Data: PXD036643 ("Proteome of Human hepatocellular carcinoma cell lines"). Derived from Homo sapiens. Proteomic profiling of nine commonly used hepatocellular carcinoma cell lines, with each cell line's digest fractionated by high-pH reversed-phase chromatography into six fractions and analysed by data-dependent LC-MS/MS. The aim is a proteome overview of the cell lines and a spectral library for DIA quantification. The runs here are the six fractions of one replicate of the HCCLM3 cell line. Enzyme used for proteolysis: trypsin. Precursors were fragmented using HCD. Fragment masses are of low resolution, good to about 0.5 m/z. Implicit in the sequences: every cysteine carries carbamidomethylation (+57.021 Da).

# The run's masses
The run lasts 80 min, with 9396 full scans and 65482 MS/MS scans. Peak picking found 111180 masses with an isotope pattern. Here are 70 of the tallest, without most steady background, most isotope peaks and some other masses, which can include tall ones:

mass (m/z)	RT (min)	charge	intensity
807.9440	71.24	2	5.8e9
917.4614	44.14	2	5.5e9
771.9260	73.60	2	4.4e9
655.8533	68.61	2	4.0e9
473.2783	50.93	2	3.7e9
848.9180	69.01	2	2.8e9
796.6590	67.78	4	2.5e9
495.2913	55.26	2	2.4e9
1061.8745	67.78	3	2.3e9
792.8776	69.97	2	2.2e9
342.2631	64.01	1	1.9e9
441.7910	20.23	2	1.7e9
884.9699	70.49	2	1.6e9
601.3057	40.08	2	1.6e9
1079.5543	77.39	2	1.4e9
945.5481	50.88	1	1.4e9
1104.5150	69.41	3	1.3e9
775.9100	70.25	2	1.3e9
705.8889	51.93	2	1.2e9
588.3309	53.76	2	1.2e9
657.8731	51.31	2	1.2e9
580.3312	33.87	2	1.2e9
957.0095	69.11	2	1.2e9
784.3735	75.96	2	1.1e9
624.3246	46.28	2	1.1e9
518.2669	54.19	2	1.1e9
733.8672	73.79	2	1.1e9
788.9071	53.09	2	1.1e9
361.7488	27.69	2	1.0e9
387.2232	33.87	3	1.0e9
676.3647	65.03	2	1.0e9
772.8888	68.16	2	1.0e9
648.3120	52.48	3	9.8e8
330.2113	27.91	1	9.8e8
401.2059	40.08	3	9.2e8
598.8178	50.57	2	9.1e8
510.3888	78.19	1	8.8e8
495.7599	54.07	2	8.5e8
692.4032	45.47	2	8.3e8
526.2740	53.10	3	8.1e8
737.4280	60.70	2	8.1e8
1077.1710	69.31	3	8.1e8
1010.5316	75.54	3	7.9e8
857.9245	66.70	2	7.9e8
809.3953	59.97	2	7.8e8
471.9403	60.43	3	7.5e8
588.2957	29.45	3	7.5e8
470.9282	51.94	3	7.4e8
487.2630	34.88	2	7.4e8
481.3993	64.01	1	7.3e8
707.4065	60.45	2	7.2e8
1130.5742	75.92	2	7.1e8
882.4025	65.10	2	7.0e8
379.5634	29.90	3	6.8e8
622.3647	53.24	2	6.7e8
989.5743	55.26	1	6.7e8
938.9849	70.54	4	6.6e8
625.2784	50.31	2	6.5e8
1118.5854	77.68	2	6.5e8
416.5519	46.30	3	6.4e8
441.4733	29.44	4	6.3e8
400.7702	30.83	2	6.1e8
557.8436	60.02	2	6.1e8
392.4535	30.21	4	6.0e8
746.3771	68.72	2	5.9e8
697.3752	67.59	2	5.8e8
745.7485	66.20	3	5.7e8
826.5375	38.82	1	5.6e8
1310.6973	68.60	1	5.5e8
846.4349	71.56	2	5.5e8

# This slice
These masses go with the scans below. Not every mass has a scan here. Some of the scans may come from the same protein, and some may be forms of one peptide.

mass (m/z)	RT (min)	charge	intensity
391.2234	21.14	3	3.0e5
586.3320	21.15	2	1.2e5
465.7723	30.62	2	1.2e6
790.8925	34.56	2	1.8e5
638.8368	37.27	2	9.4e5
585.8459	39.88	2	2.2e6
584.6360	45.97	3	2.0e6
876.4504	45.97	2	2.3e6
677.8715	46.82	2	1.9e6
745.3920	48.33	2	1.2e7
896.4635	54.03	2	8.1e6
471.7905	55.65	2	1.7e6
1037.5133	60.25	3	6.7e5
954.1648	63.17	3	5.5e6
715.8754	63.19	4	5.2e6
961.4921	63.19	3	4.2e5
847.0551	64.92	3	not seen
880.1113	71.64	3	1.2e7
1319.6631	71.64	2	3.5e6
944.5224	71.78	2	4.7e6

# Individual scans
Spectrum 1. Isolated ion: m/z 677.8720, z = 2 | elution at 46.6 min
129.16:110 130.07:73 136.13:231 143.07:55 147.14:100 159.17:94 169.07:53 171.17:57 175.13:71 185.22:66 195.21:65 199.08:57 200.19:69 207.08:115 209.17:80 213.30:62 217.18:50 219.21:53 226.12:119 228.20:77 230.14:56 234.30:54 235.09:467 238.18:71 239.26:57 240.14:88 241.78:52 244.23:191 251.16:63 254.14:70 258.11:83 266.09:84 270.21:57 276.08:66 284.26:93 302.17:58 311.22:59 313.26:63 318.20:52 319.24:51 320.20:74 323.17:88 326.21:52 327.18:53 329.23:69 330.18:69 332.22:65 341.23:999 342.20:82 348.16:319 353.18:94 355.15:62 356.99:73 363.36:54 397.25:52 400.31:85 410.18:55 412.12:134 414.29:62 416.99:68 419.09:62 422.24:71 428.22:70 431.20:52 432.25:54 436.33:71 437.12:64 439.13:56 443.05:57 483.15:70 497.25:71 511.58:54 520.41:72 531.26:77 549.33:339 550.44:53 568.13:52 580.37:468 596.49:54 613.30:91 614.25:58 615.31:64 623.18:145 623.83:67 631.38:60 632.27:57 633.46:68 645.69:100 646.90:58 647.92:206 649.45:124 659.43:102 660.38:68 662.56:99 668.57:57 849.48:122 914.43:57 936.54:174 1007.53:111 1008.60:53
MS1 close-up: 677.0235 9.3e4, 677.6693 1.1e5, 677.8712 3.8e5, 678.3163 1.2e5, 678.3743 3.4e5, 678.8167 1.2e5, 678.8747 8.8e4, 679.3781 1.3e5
Plausible peptides: {"M(+15.99)SLASGLVPAAPPK": "99%"}
Identified fragments:
ion	m/z
y1-H2O	129.16
y1	147.14
a2	207.08
y2-H2O	226.12
b2	235.09
y2	244.23
a3	320.20
y3-H2O	323.17
b3-H2O	330.18
y3	341.23
b3	348.16
y4	412.12
y6	580.37
y9	849.48
y10	936.54
y11	1007.53
y11 13C	1008.60

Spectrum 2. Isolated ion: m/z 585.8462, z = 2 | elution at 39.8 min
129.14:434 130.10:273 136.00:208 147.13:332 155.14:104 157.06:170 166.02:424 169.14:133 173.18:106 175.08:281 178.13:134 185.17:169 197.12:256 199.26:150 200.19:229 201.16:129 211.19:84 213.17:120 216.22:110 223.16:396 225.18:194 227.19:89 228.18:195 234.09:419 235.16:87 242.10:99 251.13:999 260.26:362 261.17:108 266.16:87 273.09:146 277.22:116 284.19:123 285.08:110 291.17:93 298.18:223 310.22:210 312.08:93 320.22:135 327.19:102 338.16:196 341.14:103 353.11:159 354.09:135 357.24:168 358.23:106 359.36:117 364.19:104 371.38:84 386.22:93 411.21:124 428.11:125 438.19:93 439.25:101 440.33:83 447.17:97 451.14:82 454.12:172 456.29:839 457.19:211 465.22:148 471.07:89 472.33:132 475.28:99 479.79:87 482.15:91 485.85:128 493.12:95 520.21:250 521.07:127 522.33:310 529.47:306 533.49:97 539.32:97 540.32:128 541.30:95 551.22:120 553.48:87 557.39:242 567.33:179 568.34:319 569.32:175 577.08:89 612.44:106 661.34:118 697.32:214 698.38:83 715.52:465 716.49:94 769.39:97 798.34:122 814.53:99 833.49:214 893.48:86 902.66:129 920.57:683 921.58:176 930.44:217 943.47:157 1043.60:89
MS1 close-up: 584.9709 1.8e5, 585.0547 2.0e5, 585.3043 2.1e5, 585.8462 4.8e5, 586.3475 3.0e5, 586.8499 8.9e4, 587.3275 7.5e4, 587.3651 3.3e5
Plausible peptides: {"LHSLYTPVIK": "99%"}
Identified fragments:
ion	m/z
y1-H2O	129.14
Imm-Y	136.00
y1	147.13
a2	223.16
b2	251.13
y2	260.26
a3	310.22
b3-H2O	320.22
b3	338.16
y3	359.36
y4	456.29
y4 13C	457.19
y9++	529.47
y5-NH3	540.32
y5	557.39
precursor-H2O++	577.08
b6	715.52
b6 13C	716.49
y7	833.49
b8-H2O	893.48
y8	920.57
y8 13C	921.58

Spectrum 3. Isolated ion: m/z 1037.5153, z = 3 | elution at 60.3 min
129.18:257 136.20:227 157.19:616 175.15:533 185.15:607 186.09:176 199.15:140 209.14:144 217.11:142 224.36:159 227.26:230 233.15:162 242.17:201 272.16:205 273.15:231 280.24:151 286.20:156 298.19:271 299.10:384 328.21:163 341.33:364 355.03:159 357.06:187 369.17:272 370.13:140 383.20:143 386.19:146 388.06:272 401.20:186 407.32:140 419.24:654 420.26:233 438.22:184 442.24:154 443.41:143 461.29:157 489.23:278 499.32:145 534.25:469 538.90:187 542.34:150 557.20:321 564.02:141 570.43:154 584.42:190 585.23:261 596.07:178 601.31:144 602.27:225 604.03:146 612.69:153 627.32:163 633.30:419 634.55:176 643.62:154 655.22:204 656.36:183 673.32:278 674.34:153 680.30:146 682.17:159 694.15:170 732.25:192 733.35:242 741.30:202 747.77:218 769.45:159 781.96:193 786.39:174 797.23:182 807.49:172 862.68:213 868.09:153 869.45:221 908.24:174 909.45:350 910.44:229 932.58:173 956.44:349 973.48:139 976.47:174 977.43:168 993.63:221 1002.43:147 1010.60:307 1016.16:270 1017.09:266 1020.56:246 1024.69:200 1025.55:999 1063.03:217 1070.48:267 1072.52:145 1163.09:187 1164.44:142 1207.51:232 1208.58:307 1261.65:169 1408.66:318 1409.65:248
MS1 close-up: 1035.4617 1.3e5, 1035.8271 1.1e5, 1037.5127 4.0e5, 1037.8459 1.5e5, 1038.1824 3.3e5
Plausible peptides: {"ALTDSNAILYPSLASNASNHNSHVVDMLR": "99%"}
Identified fragments:
ion	m/z
Imm-Y	136.20
a2 or y1-H2O	157.19
y1	175.15
b2	185.15
b3	286.20
b4-H2O	383.20
b4	401.20
y3	419.24
y3 13C	420.26
y4	534.25
b6-NH3	585.23
b6	602.27
y5	633.30
b7	673.32
b7 13C	674.34
b8	786.39
y7	869.45
y8	956.44
y18++ or y27+++	976.47
y9	1070.48
y21++	1163.09
y10	1207.51
y12	1408.66
y12 13C	1409.65

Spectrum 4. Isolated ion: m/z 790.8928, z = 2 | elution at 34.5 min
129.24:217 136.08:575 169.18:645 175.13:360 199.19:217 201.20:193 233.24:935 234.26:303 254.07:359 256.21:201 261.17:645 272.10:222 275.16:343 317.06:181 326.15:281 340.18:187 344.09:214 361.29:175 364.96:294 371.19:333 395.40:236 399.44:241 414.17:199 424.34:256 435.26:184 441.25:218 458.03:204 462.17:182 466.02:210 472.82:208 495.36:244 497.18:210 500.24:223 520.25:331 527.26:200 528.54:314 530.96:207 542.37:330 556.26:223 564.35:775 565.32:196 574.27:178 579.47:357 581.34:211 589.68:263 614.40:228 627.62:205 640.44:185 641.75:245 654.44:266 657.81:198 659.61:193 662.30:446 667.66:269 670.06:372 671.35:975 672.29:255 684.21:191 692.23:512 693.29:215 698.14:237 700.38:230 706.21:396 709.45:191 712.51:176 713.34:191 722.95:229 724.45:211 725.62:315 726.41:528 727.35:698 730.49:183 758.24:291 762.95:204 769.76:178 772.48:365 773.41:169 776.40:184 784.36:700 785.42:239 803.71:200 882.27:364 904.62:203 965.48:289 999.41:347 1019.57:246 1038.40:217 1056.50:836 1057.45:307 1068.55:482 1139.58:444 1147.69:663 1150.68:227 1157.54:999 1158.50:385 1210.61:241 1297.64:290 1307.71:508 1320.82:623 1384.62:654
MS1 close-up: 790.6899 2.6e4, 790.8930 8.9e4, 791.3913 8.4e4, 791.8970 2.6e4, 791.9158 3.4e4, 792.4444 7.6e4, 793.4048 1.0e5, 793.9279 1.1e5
Plausible peptides: {"FLYTGSQIGSQSHR": "99%"}
Identified fragments:
ion	m/z
Imm-Y	136.08
y1	175.13
a2	233.24
b2	261.17
b3	424.34
y9++	500.24
y4	527.26
b5-H2O	564.35
b5-H2O 13C	565.32
y11++	579.47
y5	614.40
y6	671.35
y6 13C	672.29
y7	784.36
y7 13C	785.42
y9	999.41
y10	1056.50
y10 13C	1057.45
y11	1157.54
y11 13C	1158.50
y12	1320.82

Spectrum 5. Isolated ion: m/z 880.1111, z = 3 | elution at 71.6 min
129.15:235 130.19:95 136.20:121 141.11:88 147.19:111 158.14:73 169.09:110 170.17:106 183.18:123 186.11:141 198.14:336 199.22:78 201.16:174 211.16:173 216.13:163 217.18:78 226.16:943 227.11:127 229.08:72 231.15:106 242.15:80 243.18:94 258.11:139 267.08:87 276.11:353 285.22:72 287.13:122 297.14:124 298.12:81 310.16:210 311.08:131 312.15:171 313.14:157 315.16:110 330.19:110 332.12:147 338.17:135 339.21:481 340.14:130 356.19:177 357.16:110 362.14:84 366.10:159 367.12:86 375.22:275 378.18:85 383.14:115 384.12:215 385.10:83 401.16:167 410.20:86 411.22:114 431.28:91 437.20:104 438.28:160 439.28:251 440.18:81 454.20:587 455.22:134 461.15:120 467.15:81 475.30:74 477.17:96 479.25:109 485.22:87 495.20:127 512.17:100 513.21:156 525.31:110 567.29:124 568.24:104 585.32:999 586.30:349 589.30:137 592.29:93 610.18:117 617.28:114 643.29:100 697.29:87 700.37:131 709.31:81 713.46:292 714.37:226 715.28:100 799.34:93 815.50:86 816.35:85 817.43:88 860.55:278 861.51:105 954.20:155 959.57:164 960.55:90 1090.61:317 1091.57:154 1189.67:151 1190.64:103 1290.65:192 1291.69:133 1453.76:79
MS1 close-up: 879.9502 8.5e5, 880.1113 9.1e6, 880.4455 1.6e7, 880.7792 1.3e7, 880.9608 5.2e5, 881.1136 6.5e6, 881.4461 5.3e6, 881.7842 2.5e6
Plausible peptides: {"GGTNAEMAPQIDYTVMVFKPIVEK": "99%"}
Identified fragments:
ion	m/z
Imm-Y	136.20
y1	147.19
b3-H2O	198.14
b3	216.13
y2-H2O	258.11
y2	276.11
b4-H2O	312.15
b4	330.19
y3	375.22
b5-H2O	383.14
b5-NH3	384.12
b5	401.16
b6-H2O	512.17
b6-NH3	513.21
y5-H2O	567.29
y5	585.32
y5 13C	586.30
y6	713.46
y7	860.55
y7 13C	861.51
y16++	954.20
y8	959.57
y8 13C	960.55
y9	1090.61
y9 13C	1091.57
y10	1189.67
y10 13C	1190.64
y11	1290.65
y11 13C	1291.69
y12	1453.76

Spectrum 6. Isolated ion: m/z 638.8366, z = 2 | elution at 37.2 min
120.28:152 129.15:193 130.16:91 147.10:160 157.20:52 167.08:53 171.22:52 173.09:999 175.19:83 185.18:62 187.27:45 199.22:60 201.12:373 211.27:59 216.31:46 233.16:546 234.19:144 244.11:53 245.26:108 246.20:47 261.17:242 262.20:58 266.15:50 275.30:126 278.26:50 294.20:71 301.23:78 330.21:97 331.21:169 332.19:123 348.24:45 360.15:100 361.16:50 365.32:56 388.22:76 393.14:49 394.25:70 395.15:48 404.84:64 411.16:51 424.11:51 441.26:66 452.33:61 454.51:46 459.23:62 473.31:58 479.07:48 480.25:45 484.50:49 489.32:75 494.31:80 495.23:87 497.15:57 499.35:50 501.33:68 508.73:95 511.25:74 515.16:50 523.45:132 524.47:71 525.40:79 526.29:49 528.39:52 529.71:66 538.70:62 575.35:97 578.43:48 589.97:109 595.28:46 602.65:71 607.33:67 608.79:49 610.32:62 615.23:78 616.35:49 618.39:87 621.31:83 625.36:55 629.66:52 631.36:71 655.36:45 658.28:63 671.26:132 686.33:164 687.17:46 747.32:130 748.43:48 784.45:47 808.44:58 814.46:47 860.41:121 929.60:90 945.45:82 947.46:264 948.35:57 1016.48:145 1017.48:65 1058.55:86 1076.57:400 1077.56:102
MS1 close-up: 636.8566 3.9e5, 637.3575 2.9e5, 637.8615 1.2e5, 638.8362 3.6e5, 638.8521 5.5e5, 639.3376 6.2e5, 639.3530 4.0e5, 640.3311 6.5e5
Plausible peptides: {"FLASNIHYPSK": "99%"}
Identified fragments:
ion	m/z
y1-H2O	129.15
y1	147.10
a2	233.16
y2	234.19
b2	261.17
y3	331.21
b3	332.19
y4	494.31
y9++	508.73
a6	618.39
y5	631.36
y8	945.45
y9	1016.48
y9 13C	1017.48

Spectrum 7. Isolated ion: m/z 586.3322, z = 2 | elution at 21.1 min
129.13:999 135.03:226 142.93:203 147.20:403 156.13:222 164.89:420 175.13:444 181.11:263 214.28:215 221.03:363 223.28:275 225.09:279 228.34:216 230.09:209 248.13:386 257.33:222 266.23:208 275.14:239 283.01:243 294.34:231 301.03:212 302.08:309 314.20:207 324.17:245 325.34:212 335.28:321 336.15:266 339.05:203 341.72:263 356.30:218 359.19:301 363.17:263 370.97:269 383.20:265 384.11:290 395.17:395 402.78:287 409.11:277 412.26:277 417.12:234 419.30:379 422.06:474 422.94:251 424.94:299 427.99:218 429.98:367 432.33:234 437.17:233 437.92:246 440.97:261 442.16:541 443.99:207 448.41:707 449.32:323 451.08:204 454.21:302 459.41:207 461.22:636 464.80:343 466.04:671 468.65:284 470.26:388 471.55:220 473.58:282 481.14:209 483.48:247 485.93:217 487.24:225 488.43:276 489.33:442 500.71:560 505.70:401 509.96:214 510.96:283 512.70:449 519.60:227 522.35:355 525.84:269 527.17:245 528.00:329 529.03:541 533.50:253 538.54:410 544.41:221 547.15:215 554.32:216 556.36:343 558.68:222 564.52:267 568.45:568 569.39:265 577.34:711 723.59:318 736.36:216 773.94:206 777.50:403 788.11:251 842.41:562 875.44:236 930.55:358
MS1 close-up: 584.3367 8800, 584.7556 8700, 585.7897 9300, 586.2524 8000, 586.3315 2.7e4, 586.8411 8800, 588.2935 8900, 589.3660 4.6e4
Plausible peptides: {"KLGHLNNFTK": "99%"}
Identified fragments:
ion	m/z
y1-H2O	129.13
y1	147.20
a2	214.28
b2-NH3	225.09
y2	248.13
y3	395.17
b4-NH3	419.30
y8++	466.04
y9++	522.35
precursor-H2O++	577.34
y6	736.36
b7	777.50
y8	930.55

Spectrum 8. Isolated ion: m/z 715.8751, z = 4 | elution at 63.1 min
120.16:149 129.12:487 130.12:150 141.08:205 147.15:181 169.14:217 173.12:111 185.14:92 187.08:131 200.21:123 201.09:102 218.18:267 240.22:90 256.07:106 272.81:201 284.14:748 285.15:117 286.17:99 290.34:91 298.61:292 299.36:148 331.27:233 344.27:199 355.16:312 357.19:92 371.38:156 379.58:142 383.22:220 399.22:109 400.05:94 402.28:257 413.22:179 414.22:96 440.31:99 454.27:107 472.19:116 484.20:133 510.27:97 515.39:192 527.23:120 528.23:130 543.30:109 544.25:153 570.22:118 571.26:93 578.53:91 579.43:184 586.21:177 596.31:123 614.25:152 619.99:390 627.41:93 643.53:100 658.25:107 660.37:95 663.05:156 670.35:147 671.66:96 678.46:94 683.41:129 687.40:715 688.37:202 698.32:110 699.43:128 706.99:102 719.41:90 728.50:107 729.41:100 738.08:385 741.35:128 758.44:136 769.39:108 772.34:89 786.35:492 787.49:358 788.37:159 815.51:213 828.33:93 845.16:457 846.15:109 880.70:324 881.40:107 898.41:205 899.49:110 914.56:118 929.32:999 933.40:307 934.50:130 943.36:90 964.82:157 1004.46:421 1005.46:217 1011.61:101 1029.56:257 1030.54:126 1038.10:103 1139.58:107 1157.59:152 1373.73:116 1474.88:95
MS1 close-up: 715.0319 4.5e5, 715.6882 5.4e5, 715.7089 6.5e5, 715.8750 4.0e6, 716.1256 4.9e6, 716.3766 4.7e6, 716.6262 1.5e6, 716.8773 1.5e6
Plausible peptides: {"KLGNNCVFAPADVTSEKDVQTALALAK": "99%"}
Identified fragments:
ion	m/z
Imm-F	120.16
y1-H2O	129.12
y1	147.15
y2	218.18
y3	331.27
b6++ or y7++	344.27
y4	402.28
b4	413.22
b5-NH3	510.27
y5 or y10++	515.39
b5	527.23
y11++	579.43
y18+++	619.99
y14++	738.08
b7-NH3	769.39
b7	786.35
y8	815.51
y16++	845.16
y17++	880.70
y9	914.56
y18++	929.32
b8	933.40
b8 13C	934.50
b9	1004.46
b9 13C	1005.46
y10-H2O	1011.61
y10	1029.56
y10 13C	1030.54
y20++	1038.10
y11	1157.59
y13	1373.73
y14	1474.88

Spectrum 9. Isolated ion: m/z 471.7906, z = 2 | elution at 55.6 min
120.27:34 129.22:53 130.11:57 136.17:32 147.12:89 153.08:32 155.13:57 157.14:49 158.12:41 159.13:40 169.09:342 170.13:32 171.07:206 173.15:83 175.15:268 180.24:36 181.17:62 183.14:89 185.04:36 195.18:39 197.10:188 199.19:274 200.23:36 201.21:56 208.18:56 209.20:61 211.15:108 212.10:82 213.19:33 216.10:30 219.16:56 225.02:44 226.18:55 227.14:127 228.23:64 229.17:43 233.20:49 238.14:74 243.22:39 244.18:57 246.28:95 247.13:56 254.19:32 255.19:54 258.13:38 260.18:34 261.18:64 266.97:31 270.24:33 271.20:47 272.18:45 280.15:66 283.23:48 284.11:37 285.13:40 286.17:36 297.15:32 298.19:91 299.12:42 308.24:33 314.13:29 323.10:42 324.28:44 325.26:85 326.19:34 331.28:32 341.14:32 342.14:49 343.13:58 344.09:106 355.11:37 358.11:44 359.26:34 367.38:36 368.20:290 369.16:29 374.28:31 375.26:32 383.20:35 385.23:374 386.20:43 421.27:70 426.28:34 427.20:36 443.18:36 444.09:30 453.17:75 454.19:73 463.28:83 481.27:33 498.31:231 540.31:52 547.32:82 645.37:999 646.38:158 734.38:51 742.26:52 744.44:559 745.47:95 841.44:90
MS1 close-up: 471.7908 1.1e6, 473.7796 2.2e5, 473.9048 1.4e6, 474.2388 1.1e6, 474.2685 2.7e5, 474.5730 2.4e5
Plausible peptides: {"TPVFIPLR": "99%"}
Identified fragments:
ion	m/z
a2	171.07
y1	175.15
b2-H2O	181.17
b2	199.19
y2-NH3	271.20
b3-H2O	280.15
b3	298.19
y3-NH3	368.20
y3-NH3 13C	369.16
y3	385.23
y3 13C	386.20
b4-H2O	427.20
y4-NH3	481.27
y4	498.31
b5-H2O	540.31
y5	645.37
y5 13C	646.38
y6	744.44
y6 13C	745.47
y7	841.44

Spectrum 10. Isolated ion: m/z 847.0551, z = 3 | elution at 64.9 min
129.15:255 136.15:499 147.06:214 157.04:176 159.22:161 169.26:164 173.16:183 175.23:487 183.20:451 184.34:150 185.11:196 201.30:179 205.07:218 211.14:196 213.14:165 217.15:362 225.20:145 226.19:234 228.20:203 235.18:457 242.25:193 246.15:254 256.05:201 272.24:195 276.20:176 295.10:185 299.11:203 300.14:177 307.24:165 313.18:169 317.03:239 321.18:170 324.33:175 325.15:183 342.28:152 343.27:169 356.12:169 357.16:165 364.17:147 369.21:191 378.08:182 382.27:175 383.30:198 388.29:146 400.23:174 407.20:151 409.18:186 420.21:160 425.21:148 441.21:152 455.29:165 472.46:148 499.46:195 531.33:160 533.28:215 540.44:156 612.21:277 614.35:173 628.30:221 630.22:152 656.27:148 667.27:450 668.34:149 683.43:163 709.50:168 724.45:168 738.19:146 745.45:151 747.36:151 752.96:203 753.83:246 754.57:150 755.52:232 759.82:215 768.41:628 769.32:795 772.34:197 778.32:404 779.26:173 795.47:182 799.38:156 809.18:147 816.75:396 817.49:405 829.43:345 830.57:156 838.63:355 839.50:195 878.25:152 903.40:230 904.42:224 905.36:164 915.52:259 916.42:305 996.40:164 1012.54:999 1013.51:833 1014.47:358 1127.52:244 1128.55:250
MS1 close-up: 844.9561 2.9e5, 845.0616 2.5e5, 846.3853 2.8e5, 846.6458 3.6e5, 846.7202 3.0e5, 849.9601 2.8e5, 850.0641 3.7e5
Plausible peptides: no confident match

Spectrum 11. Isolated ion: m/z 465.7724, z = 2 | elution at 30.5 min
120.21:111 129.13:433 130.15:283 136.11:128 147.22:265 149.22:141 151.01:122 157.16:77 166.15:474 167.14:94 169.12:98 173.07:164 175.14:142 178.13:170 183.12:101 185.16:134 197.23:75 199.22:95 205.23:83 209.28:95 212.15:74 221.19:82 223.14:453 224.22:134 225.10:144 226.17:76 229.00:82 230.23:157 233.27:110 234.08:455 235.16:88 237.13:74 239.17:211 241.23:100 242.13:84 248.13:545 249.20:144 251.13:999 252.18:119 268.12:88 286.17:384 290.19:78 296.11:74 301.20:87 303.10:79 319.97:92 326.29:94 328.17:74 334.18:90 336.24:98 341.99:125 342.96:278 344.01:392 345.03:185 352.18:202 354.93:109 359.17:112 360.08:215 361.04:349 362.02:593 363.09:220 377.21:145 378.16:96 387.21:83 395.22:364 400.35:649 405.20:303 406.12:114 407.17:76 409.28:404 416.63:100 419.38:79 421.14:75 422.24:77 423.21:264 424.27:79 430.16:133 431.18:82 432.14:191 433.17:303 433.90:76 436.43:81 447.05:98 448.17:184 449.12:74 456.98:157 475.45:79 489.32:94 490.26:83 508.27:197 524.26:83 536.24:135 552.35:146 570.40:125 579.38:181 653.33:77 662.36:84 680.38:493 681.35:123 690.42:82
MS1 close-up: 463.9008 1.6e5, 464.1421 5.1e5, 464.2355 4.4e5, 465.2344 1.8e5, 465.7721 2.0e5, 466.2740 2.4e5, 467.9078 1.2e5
Plausible peptides: {"LHTALFTK": "99%"}
Identified fragments:
ion	m/z
y1-H2O	129.13
b4++	212.15
a2	223.14
y2	248.13
b2	251.13
y5++	290.19
b3-H2O	334.18
b3	352.18
y3-H2O	377.21
y3	395.22
b4-H2O	405.20
b4-H2O 13C	406.12
y7++	409.28
b4	423.21
b4 13C	424.27
precursor-H2O++	456.98
y4	508.27
b5	536.24
y5	579.38
y6	680.38
y6 13C	681.35

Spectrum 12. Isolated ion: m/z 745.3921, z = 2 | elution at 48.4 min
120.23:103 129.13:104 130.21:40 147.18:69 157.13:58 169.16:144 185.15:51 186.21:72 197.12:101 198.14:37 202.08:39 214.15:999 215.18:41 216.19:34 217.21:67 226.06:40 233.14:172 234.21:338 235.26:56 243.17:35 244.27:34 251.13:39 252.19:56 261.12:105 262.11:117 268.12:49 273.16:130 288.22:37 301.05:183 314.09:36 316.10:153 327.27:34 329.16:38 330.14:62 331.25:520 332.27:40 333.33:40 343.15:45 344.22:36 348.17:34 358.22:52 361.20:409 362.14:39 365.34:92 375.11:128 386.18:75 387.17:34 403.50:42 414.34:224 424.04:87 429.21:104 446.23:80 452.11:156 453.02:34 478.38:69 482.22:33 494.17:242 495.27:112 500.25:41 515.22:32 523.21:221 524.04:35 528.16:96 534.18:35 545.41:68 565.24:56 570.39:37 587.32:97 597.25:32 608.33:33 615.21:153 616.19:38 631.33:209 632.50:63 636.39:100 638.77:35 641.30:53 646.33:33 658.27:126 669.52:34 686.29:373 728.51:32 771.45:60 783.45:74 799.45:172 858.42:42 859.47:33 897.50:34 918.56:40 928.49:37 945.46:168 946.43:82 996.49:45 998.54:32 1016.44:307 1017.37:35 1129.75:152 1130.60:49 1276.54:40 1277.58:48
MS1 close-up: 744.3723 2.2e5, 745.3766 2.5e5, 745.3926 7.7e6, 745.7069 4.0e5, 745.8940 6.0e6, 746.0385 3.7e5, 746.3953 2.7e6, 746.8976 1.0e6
Compared with scan 6, the neutral mass is about 213.11 Da heavier. The peaks in common include that scan's y1, y2, y3, y4, y5, y8 and y9. Shifted by that mass: that scan's b3 to 545.41 (b5 here).
Plausible peptides: {"VNFLASNIHYPSK": "99%"}
Identified fragments:
ion	m/z
Imm-F	120.23
y1-H2O	129.13
y1	147.18
a2	186.21
b2-NH3	197.12
b2	214.15
y2-NH3	217.21
y2	234.21
y3	331.25
b3-H2O	343.15
b3	361.20
b3 13C	362.14
a4	446.23
y4	494.17
b5-NH3	528.16
b5	545.41
y5	631.33
y7	858.42
y8-NH3	928.49
y8	945.46
y8 13C	946.43
b9	996.49
y9-H2O	998.54
y9	1016.44
y9 13C	1017.37
y10	1129.75
y10 13C	1130.60

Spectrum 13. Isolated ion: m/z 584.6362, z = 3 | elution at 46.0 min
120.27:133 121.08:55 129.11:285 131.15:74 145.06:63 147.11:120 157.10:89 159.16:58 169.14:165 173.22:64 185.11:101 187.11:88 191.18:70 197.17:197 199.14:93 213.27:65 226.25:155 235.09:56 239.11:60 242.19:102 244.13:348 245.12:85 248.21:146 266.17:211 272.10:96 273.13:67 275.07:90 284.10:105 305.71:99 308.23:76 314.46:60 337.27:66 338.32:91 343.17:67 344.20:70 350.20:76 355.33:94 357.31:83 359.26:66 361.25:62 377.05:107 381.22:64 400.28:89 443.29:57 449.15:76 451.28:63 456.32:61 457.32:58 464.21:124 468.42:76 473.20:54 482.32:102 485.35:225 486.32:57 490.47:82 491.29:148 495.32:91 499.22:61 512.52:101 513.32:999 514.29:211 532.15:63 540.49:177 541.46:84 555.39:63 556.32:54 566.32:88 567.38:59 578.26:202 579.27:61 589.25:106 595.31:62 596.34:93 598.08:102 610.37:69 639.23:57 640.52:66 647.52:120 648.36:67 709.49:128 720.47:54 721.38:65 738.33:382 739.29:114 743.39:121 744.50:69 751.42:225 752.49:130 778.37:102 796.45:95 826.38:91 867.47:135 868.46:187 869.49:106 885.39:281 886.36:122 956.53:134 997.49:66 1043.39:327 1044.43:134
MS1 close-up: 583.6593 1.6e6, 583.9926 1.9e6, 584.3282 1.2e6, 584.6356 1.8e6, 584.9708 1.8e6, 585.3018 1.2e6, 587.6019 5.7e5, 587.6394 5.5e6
Plausible peptides: {"KLSAIPVSAFCNSETK": "99%"}
Identified fragments:
ion	m/z
y1-H2O	129.11
y1	147.11
b2	242.19
y2	248.21
b6++	305.71
b7++	355.33
y3-H2O	359.26
b4	400.28
y7++	443.29
y4	464.21
a5	485.35
b5-H2O	495.32
b5	513.32
b5 13C	514.29
y5	578.26
y5 13C	579.27
b6	610.37
b7	709.49
y6	738.33
y6 13C	739.29
b8	796.45
b9	867.47
y7	885.39
y7 13C	886.36
y8	956.53
y9	1043.39
y9 13C	1044.43

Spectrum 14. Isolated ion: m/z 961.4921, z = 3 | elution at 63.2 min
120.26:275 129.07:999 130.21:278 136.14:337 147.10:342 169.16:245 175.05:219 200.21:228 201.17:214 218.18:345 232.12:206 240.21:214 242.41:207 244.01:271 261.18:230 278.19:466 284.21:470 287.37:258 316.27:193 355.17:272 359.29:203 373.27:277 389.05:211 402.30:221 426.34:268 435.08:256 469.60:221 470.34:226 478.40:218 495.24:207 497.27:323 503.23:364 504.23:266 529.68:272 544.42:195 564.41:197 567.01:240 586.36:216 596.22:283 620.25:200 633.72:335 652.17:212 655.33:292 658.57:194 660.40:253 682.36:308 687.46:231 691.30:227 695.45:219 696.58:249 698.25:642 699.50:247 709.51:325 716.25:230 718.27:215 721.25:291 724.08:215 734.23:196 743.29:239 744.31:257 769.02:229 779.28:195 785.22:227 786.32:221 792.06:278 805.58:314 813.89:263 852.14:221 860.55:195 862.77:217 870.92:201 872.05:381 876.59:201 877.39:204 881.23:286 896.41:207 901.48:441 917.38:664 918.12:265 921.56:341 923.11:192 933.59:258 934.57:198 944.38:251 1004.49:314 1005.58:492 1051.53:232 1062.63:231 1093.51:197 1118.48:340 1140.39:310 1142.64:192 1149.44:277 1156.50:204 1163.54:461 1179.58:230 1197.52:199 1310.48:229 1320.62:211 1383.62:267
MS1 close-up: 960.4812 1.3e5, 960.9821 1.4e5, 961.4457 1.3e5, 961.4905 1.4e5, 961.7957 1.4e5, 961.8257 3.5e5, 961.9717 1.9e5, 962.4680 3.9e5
Plausible peptides: no peptide assigned

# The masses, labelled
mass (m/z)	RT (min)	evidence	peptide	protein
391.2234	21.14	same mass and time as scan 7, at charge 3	KLGHLNNFTK	RICTOR
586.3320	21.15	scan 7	KLGHLNNFTK	RICTOR
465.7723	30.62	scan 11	LHTALFTK	PREX1
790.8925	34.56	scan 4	FLYTGSQIGSQSHR	RNF149
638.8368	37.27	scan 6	FLASNIHYPSK	VNN1
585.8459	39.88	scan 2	LHSLYTPVIK	PREX1
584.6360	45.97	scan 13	KLSAIPVSAFCNSETK	KYAT3
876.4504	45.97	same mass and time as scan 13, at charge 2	KLSAIPVSAFCNSETK	KYAT3
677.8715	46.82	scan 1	M(+15.99)SLASGLVPAAPPK	MAP4
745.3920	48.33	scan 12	VNFLASNIHYPSK	VNN1
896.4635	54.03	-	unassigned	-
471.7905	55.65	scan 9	TPVFIPLR	KYAT3
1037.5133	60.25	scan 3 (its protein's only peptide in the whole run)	ALTDSNAILYPSLASNASNHNSHVVDMLR	HCFC2 (rests on one peptide)
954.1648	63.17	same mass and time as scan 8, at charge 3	KLGNNCVFAPADVTSEKDVQTALALAK	HSD17B10
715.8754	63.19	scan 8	KLGNNCVFAPADVTSEKDVQTALALAK	HSD17B10
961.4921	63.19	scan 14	unassigned	-
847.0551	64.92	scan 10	unassigned	-
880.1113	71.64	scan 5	GGTNAEMAPQIDYTVMVFKPIVEK	RTCA
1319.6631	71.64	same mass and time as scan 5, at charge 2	GGTNAEMAPQIDYTVMVFKPIVEK	RTCA
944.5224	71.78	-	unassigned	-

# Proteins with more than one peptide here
- Scans 2 and 11: 2 peptides of Phosphatidylinositol 3,4,5-trisphosphate-dependent Rac exchanger 1 protein (PREX1, Q8TCU6). These scans cover residues 521-530 and 1463-1470 of its 1659 residues.
- Scans 6 and 12: 2 peptides of Pantetheinase (VNN1, O95497). These scans cover residues 260-272 of its 513 residues.
- Scans 9 and 13: 2 peptides of Kynurenine--oxoglutarate transaminase 3 (KYAT3, Q6YP21). These scans cover residues 172-179 and 406-421 of its 454 residues.